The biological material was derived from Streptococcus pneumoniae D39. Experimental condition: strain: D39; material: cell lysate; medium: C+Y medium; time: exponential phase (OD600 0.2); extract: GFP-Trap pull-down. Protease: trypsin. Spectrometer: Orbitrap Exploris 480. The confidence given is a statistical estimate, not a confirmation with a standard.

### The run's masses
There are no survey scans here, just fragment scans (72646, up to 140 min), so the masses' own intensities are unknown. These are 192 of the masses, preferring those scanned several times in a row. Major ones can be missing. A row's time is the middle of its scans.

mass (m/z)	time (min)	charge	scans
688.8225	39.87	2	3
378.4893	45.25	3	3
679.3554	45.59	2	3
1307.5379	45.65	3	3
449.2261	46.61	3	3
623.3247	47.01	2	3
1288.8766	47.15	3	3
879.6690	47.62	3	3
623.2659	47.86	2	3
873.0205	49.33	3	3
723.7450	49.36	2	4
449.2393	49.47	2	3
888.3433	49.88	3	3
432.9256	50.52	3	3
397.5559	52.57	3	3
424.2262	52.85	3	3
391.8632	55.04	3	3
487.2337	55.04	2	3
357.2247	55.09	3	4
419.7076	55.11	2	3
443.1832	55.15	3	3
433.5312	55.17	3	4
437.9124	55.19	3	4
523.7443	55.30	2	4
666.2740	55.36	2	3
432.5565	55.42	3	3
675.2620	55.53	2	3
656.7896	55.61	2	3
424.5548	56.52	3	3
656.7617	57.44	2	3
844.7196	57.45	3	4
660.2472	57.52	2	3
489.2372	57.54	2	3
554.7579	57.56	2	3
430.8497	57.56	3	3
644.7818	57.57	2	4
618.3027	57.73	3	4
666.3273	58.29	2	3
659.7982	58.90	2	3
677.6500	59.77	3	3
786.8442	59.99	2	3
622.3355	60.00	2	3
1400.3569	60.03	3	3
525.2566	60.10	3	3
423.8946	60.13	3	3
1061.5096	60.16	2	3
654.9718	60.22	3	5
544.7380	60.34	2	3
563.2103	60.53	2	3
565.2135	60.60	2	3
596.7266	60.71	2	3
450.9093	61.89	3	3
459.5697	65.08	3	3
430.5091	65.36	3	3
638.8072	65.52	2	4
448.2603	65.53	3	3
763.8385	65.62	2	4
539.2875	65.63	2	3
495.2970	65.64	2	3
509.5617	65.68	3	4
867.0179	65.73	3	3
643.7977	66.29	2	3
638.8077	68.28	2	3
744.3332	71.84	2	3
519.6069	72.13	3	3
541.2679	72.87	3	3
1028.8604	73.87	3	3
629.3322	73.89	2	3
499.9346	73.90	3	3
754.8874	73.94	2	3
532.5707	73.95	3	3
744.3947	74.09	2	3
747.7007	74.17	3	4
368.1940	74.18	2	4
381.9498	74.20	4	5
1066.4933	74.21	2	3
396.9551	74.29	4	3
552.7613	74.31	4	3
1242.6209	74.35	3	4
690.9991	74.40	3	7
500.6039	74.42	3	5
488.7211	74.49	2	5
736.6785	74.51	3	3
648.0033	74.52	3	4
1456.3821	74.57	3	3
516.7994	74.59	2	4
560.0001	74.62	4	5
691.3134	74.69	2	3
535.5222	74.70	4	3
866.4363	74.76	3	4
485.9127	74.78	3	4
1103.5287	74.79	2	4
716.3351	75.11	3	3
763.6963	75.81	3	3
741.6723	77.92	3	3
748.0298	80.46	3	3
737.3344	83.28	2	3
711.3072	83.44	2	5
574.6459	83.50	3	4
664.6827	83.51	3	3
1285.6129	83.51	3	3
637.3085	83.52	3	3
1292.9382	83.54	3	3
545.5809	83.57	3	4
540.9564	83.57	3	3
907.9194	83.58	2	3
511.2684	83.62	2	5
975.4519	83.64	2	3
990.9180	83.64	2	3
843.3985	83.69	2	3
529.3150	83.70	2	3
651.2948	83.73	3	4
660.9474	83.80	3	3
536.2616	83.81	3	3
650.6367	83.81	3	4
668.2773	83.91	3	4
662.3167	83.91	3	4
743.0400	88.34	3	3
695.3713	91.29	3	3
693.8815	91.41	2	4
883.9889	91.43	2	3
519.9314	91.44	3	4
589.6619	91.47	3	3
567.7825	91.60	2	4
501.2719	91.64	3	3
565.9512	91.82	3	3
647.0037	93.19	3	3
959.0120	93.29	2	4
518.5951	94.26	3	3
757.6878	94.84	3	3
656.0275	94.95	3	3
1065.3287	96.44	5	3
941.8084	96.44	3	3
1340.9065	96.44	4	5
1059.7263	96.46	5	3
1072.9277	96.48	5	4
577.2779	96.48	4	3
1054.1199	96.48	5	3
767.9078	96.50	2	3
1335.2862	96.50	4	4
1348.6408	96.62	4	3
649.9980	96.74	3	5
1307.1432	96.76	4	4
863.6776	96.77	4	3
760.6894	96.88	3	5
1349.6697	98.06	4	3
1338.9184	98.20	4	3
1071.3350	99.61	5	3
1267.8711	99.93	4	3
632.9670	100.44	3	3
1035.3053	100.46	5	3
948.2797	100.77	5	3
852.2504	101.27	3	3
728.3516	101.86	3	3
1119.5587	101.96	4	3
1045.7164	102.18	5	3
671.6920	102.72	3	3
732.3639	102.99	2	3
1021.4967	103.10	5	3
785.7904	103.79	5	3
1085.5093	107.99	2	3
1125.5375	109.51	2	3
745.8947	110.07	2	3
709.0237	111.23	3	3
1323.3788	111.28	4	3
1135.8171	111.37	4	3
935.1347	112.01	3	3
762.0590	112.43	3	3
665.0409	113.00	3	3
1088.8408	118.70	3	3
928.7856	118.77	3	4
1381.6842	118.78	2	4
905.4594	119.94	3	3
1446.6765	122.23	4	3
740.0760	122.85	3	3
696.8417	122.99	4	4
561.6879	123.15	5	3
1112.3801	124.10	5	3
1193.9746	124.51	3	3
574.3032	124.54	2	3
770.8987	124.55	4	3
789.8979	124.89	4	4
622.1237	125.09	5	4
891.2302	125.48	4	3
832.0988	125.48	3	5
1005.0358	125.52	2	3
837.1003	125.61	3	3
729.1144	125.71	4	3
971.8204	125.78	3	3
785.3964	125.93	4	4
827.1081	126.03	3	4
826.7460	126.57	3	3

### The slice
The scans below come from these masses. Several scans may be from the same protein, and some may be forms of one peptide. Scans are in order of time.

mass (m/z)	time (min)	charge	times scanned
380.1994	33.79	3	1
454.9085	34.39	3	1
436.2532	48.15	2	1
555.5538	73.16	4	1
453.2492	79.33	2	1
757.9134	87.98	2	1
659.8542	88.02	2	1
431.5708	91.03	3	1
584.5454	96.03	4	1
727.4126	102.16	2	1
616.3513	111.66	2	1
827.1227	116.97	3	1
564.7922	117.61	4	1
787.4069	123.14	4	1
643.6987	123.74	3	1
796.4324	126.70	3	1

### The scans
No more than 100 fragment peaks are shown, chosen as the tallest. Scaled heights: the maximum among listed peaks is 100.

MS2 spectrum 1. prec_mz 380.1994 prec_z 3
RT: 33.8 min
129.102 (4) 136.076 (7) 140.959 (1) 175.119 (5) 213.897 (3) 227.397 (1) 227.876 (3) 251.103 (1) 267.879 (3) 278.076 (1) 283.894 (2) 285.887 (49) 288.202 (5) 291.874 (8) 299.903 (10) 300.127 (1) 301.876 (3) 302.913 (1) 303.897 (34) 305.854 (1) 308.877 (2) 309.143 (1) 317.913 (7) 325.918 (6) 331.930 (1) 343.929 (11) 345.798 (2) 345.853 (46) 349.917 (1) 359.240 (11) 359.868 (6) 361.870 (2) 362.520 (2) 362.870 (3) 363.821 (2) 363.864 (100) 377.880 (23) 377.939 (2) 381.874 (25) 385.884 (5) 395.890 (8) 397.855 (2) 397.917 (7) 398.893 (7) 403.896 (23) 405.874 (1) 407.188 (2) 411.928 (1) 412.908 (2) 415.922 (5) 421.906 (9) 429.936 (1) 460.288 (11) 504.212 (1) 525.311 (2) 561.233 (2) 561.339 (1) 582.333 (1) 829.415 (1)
Ranked matches: {"KYDNGTTALR": "probable, 90%"}
Labelled peaks:
460.288,y4
359.240,y3
136.076,imm(Y)
175.119,y1
288.202,y2
561.233,b5-NH3
407.188,b3
561.339,y5
504.212,b4-NH3
829.415,y8-H2O

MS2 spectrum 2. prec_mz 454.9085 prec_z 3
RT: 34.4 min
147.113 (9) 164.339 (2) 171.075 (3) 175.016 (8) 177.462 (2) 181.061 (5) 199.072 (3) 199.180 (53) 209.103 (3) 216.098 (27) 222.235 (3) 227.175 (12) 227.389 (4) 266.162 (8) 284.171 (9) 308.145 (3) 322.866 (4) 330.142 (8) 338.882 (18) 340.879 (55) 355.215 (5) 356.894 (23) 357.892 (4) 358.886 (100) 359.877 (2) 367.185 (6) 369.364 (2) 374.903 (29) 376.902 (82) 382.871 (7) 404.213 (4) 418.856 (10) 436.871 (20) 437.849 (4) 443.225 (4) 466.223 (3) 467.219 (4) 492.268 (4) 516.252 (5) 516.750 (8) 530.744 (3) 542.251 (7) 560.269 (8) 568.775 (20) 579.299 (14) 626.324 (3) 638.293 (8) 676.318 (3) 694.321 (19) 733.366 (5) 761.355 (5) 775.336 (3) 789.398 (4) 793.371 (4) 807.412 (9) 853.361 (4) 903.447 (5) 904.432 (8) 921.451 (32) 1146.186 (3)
Ranked matches: {"IISQNLDSHAHK": "secure, 99%"}
Labelled peaks:
199.180,a2
921.451,y8
568.775,y10 2+
694.321,y6
579.299,y5
227.175,b2
807.412,y7
284.171,y2
147.113,y1
516.750,y9-NH3 2+
904.432,y8-NH3
266.162,y2-H2O
330.142,SQN internal
516.252,y9-H2O 2+
903.447,y8-H2O
492.268,y4
404.213,y7 2+
789.398,y7-H2O
443.225,ISQN internal
676.318,y6-H2O

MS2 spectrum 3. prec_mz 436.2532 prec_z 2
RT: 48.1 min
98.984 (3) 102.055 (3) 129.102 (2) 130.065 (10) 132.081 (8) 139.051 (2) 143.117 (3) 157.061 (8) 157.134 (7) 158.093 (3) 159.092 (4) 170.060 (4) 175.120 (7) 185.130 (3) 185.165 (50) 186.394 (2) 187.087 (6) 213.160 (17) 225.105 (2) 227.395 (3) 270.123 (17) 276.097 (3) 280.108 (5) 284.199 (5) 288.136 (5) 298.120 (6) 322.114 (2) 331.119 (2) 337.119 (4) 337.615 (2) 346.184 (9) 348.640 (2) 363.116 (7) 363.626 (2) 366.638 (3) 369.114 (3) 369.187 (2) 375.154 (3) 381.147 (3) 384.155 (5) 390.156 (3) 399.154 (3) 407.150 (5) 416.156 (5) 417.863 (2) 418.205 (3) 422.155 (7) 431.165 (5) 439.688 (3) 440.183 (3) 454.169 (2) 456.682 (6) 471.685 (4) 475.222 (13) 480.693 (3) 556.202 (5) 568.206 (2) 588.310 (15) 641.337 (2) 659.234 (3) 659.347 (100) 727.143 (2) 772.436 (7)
Ranked matches: {"VIAIENGR": "secure, 99%"}
Labelled peaks:
659.347,y6
185.165,a2
213.160,b2
588.310,y5
475.222,y4
346.184,y3
175.120,y1
772.436,y7
157.134,IA-CO internal
284.199,b3
102.055,imm(E)
158.093,y1-NH3
185.130,IA internal
641.337,y6-H2O

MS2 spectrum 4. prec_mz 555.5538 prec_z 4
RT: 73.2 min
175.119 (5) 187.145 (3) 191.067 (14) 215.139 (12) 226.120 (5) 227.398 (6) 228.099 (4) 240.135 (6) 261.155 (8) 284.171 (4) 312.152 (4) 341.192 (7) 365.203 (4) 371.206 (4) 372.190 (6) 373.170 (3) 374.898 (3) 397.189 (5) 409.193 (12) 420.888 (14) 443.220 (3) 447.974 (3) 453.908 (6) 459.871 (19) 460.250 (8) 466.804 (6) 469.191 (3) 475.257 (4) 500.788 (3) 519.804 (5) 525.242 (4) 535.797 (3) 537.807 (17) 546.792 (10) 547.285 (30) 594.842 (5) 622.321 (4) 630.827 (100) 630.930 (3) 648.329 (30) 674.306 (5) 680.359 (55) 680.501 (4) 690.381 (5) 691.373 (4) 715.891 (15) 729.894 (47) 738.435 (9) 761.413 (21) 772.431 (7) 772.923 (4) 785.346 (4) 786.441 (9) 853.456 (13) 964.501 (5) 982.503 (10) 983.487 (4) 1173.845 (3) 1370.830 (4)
Ranked matches: {"RAHEEGLRPVDVVLTSAQNK": "secure, 99%"}
Labelled peaks:
630.827,b11 2+
680.359,b12 2+
729.894,b13 2+
547.285,y5
648.329,y6
761.413,y7
420.888,b11 3+
215.139,LT internal
786.441,b14 2+
460.250,y4
261.155,y2
453.908,b12 3+
372.190,y3-NH3
475.257,b8 2+
622.321,b11-NH3 2+
312.152,b5 2+
365.203,b3
371.206,y3-H2O
443.220,y4-NH3
187.145,LT-CO internal

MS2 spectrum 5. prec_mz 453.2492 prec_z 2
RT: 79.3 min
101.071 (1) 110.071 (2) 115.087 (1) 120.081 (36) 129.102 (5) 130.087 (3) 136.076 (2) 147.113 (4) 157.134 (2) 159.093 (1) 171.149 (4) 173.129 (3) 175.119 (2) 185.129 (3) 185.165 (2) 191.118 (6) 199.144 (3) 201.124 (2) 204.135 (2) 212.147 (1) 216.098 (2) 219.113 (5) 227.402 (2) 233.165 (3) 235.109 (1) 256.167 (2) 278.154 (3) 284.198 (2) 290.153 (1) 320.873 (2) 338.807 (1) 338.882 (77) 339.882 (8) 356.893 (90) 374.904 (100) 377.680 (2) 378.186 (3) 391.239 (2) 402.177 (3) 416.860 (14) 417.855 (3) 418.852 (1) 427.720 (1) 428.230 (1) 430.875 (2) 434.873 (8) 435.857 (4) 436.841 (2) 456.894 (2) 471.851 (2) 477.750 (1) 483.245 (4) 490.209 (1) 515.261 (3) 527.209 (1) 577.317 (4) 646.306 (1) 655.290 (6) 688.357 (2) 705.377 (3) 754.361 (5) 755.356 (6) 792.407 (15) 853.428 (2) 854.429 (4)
Ranked matches: {"ISQWLMK": "uncertain, 45%", "ISQWIMK": "uncertain, 45%"}
The I/L forms fit the peaks equally well.
Labelled peaks for the first candidate:
792.407,y6
129.102,y1-H2O
577.317,y4
147.113,y1
705.377,y5
278.154,y2
173.129,a2
130.087,y1-NH3
515.261,b4
201.124,b2
391.239,y3
101.071,imm(Q)
159.093,imm(W)
Another precursor seems to contribute: FAALVVVGDHNGR/3 at m/z 452.25, with y1 175.119, b2 219.113, b3 290.153, y4 483.245, y6 655.290, y7 754.361, y8 853.428

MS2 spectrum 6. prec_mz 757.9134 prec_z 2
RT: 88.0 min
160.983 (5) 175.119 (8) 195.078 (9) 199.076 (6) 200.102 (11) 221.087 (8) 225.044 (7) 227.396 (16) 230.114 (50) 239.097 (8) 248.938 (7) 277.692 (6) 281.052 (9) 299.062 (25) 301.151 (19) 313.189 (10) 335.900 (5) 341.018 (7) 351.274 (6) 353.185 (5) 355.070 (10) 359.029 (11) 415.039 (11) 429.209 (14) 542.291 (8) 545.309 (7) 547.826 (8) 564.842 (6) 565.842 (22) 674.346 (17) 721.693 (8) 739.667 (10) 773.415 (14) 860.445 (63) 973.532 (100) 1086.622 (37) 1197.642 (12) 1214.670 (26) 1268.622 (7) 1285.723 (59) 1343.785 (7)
Ranked matches: {"TQAQILSVEIQER": "secure, 99%"}
Labelled peaks:
973.532,y8
860.445,y7
1285.723,y11
230.114,b2
1086.622,y9
1214.670,y10
301.151,b3
674.346,y5
773.415,y6
429.209,b4
1197.642,y10-NH3
200.102,QA internal
313.189,AQI internal
175.119,y1
542.291,b5
545.309,y4

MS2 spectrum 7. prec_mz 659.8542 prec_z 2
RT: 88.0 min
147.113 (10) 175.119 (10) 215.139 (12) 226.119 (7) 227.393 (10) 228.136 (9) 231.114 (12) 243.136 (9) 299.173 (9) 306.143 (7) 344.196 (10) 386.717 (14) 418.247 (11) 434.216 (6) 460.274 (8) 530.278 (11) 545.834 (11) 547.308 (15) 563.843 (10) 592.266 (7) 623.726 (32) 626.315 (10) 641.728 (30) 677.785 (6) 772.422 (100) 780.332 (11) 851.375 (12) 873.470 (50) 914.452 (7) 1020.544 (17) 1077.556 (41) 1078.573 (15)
Ranked matches: {"AGLGFTPQSALEK": "secure, 99%"}
Labelled peaks:
772.422,y7
873.470,y8
1077.556,y10
1020.544,y9
547.308,y5
386.717,y7 2+
215.139,LE-CO internal
530.278,y5-NH3
147.113,y1
626.315,PQSALE internal
228.136,GLG internal
299.173,b4
243.136,LE internal
460.274,y4
226.119,PQ internal

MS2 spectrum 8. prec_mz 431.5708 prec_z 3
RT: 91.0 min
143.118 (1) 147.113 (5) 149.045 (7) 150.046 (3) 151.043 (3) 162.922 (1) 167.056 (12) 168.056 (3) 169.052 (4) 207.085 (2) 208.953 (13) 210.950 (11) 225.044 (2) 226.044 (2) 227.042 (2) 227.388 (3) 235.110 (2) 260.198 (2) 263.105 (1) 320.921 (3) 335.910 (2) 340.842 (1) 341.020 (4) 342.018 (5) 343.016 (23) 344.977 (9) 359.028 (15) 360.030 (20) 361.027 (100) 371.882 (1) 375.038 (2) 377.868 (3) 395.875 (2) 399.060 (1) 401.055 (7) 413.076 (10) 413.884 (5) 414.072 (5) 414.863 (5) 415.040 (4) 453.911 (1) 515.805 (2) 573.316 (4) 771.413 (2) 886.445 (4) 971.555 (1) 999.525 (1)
Ranked matches: {"FDEAGRIPFIK": "favoured, 70%"}
Labelled peaks:
147.113,y1
573.316,y10 2+
886.445,b8
260.198,y2
515.805,y9 2+
235.110,a2
263.105,b2

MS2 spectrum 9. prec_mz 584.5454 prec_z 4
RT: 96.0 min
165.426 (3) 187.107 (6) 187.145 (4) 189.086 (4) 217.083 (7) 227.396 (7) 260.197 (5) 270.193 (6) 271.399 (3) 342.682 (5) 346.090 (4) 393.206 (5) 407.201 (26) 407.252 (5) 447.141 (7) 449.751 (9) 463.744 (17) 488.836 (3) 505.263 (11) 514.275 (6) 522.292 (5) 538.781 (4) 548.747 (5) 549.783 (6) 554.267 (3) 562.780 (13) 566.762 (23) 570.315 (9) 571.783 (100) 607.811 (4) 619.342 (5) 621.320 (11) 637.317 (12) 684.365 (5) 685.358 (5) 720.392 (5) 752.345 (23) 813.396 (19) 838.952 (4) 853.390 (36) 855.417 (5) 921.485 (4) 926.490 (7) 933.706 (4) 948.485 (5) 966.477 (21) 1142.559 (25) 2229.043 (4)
Ranked matches: {"LRHYNEITDVQLTDDDFLK": "secure, 99%"}
Labelled peaks:
571.783,b9 2+
853.390,y7
407.201,b6 2+
1142.559,b9
752.345,y6
966.477,y8
813.396,b6
463.744,b7 2+
562.780,b9-H2O 2+
637.317,y5
505.263,y4-NH3
621.320,b10 2+
570.315,b4
926.490,b7
217.083,TD internal
514.275,b8 2+
270.193,b2
260.197,y2
684.365,b5
342.682,b5 2+
685.358,b11 2+
407.252,b3
522.292,y4
346.090,DDD internal
189.086,TD-CO internal

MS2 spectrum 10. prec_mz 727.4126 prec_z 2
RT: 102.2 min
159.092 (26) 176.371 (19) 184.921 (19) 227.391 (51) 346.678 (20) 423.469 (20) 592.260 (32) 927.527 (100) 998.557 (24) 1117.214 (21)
Ranked matches: {"VAVWAPEGVAVVTR": "uncertain, 60%"}
Labelled peaks:
927.527,y9
159.092,imm(W)
998.557,y10

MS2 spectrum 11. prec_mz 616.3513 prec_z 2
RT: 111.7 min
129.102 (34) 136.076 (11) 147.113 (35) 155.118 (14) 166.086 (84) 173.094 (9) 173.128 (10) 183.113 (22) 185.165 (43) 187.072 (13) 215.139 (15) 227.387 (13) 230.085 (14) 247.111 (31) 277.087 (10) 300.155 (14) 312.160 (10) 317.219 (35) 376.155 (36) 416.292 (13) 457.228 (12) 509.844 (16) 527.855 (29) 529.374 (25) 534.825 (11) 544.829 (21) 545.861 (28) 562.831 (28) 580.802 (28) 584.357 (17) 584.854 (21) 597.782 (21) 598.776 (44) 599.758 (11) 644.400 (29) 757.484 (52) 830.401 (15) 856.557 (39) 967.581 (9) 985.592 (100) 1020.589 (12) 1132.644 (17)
Ranked matches: {"VM(ox)EVLDLVGLK": "secure, 99%"}
Labelled peaks:
985.592,y9
757.484,y7
856.557,y8
376.155,b3
317.219,y3
147.113,y1
129.102,y1-H2O
247.111,b2
644.400,y6
529.374,y5
183.113,b2-CH4SO
584.854,parent-CH4SO 2+ 13C
584.357,parent-CH4SO 2+
1132.644,y10
416.292,y4
457.228,EVLD internal
277.087,M(ox)E internal
967.581,y9-H2O

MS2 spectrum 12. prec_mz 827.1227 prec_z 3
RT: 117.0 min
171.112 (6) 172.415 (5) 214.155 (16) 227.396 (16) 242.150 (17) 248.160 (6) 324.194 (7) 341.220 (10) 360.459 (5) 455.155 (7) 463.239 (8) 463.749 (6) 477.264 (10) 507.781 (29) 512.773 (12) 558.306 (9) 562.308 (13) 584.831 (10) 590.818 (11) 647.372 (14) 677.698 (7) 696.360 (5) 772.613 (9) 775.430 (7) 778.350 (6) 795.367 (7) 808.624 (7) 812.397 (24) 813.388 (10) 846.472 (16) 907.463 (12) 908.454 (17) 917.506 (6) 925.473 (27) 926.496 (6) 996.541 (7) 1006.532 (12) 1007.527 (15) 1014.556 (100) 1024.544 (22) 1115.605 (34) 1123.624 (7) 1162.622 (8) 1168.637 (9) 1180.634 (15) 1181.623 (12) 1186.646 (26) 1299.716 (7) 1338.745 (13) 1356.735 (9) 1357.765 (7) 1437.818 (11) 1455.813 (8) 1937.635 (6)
Ranked matches: {"QLVANGNDLVVGIATPAAQGLASATK": "secure, 99%"}
Labelled peaks:
1014.556,y11
1115.605,y12
507.781,y11 2+
925.473,b9
1186.646,y13
812.397,b8
1024.544,b10
242.150,b2
908.454,b9-NH3
214.155,a2
846.472,y9
1180.634,b12
1007.527,b10-NH3
647.372,y7
1338.745,y15-H2O
1006.532,b10-H2O
907.463,b9-H2O
1437.818,y16-H2O
477.264,y5
341.220,b3
1168.637,y13-H2O
1356.735,y15
558.306,y12 2+
1162.622,b12-H2O
1455.813,y16
775.430,y8
996.541,y11-H2O
795.367,b8-NH3
324.194,y7 2+
1299.716,y14
1123.624,b11
917.506,y10
171.112,VA internal
248.160,y2

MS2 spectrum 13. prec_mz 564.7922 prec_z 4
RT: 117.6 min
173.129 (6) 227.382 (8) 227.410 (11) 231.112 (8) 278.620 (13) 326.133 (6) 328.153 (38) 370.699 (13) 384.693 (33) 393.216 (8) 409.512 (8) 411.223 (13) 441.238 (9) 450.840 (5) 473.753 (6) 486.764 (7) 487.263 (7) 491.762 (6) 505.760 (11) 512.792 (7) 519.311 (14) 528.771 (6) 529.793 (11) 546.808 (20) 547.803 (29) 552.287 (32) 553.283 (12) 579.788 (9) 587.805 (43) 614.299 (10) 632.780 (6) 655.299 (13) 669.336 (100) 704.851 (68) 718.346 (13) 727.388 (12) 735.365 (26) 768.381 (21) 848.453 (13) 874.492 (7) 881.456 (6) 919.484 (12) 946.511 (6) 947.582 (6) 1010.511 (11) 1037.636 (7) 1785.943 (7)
Ranked matches: {"KTVYENIAYAMEVIGENRR": "probable, 90%"}
Labelled peaks:
669.336,y11 2+
704.851,y12 2+
587.805,y10 2+
552.287,y9 2+
735.365,b6
718.346,b6-NH3
848.453,b7
727.388,y6-NH3
919.484,b8
614.299,y5-NH3
487.263,y8 2+ 13C
486.764,y8 2+

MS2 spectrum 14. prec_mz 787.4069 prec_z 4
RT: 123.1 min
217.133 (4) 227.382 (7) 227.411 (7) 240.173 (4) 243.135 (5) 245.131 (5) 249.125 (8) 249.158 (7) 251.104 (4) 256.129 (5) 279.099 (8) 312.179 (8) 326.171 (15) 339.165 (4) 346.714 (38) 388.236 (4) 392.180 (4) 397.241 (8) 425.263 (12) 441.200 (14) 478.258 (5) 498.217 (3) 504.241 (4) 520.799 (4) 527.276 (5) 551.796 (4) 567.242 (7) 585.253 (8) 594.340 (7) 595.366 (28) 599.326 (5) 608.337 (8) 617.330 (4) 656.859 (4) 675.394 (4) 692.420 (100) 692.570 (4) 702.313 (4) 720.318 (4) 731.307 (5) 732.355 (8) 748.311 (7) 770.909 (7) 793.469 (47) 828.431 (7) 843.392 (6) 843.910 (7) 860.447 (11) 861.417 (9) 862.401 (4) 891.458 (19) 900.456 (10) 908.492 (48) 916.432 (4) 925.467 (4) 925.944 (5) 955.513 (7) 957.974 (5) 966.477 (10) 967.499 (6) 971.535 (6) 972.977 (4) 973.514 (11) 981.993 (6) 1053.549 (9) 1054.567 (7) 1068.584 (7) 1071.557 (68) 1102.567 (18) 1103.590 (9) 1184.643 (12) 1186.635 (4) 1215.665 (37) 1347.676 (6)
Ranked matches: {"FPGTTLDKIEIPLDDGSYIYDTPGIIHR": "secure, 98%"}
Labelled peaks:
692.420,y6
1071.557,y9
908.492,y8
793.469,y7
346.714,y6 2+
1215.665,b11
595.366,y5
891.458,y8-NH3
1102.567,b10
326.171,PLD internal
441.200,PLDD internal
425.263,y3
1184.643,y10
860.447,b8
900.456,b17 2+
966.477,y17 2+
861.417,y15 2+
1053.549,y9-H2O
585.253,PLDDGS internal
732.355,b7
279.099,YD internal
608.337,b11 2+
312.179,y2
397.241,y7 2+
955.513,b9-H2O
770.909,b14 2+
828.431,b15 2+
981.993,b18 2+
243.135,IE internal
599.326,b6-H2O
527.276,y9-H2O 2+
957.974,y17-NH3 2+
256.129,PGT internal
245.131,b2
478.258,b9-H2O 2+
388.236,y7-H2O 2+
656.859,b12 2+
972.977,b18-H2O 2+
551.796,b10 2+
504.241,b5
617.330,b6
217.133,a2
675.394,y6-NH3
392.180,IYD internal
251.104,SY internal
498.217,PLDDG internal

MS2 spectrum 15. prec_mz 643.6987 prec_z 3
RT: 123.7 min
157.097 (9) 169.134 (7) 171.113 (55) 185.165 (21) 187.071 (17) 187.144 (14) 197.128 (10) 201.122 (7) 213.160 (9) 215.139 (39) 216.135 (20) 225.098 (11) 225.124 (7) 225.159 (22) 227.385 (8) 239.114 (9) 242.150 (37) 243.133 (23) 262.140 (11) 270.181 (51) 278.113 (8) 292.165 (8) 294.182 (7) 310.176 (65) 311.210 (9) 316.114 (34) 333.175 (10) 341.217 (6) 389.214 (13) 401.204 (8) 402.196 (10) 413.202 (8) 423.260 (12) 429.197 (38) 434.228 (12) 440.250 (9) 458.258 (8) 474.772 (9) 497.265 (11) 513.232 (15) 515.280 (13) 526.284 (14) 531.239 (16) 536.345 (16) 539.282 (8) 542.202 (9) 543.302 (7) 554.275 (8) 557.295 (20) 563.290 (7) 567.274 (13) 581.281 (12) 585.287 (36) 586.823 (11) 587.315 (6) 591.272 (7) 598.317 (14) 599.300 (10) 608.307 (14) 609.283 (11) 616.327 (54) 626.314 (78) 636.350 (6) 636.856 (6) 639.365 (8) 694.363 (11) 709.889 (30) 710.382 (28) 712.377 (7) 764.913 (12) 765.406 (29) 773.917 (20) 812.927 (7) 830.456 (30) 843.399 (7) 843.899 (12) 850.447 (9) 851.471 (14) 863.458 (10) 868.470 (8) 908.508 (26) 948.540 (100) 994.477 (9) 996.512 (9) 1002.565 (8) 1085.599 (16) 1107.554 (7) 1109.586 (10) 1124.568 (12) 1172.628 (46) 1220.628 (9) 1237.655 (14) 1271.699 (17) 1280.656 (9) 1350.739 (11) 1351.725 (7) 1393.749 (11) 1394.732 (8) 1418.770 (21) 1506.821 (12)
Ranked matches: {"IGVLQFVSHPSLDLIYK": "secure, 99%"}
Labelled peaks:
948.540,y8
310.176,y2
171.113,b2
270.181,b3
1172.628,y10
709.889,y12 2+
830.456,y14 2+
765.406,y13-NH3 2+
908.508,y16 2+
1418.770,y12
773.917,y13 2+
1271.699,y11
1085.599,y9
536.345,y4
526.284,PSLDL internal
1506.821,b14
764.913,y13-H2O 2+
423.260,y3
1393.749,b13
586.823,y10 2+
474.772,y8 2+
413.202,PSLD internal
292.165,y2-H2O
543.302,y9 2+
636.856,y11 2+ 13C
636.350,y11 2+
341.217,VLQ internal

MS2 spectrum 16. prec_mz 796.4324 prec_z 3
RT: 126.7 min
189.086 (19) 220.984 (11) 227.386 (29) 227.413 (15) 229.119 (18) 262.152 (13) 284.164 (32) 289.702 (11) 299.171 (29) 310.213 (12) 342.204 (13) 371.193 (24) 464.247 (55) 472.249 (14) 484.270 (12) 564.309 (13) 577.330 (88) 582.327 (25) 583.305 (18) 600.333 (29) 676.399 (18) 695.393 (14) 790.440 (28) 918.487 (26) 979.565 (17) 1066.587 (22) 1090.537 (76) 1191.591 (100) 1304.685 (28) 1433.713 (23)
Ranked matches: {"STLINAIIQEITGDQNVITTSR": "secure, 99%"}
Labelled peaks:
1191.591,y11
577.330,y5
1090.537,y10
464.247,y4
284.164,b3-H2O
600.333,b6
299.171,INA internal
790.440,y7
1304.685,y12
918.487,y8
582.327,b6-H2O
371.193,IQE internal
1433.713,y13
1066.587,b10-NH3
189.086,b2
676.399,y6
583.305,b6-NH3
262.152,y2

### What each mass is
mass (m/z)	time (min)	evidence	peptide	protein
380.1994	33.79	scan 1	KYDNGTTALR	ftsE
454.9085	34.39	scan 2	IISQNLDSHAHK	atpF
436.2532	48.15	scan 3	VIAIENGR	ftsE
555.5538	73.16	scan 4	RAHEEGLRPVDVVLTSAQNK	GTP-binding protein (A0A0H2ZN17)
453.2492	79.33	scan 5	ISQWLMK (I or L uncertain)	GTP-binding protein (A0A0H2ZN17)
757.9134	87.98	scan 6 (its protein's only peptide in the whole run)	TQAQILSVEIQER	Methyltransferase small domain-containing protein (A0A0H2ZPW4) (rests on one peptide)
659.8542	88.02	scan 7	AGLGFTPQSALEK	GTP-binding protein (A0A0H2ZN17)
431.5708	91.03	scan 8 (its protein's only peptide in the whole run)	FDEAGRIPFIK (uncertain)	guaC, if the peptide is right (rests on one peptide)
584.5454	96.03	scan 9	LRHYNEITDVQLTDDDFLK	GTP-binding protein (A0A0H2ZN17)
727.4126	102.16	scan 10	VAVWAPEGVAVVTR (uncertain)	GTP-binding protein (A0A0H2ZN17), if the peptide is right
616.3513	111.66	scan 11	VM(ox)EVLDLVGLK	ftsE
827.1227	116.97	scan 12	QLVANGNDLVVGIATPAAQGLASATK	ABC transporter substrate binding protein (A0A0H2ZRK0)
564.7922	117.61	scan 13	KTVYENIAYAMEVIGENRR	ftsE
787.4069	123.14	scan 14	FPGTTLDKIEIPLDDGSYIYDTPGIIHR	GTP-binding protein (A0A0H2ZN17)
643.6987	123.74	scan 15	IGVLQFVSHPSLDLIYK	ABC transporter substrate binding protein (A0A0H2ZRK0)
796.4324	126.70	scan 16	STLINAIIQEITGDQNVITTSR	GTP-binding protein (A0A0H2ZN17)

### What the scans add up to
- Scans 1, 3, 11 and 13: 4 peptides of Cell division ATP-binding protein FtsE (ftsE, A0A0H2ZM82). These scans cover residues 12-21, 96-114, 120-130 and 209-216 of its 230 residues.
- Scans 4, 5, 7, 9, 14 and 16: 6 peptides of GTP-binding protein (SPD_1559, A0A0H2ZN17). These scans cover residues 19-31, 46-64, 121-147 and 177-226 of its 368 residues. Scan 10 may belong here too.
- Scans 12 and 15: 2 peptides of ABC transporter substrate binding protein (SPD_0954, A0A0H2ZRK0). These scans cover residues 53-69 and 105-130 of its 344 residues.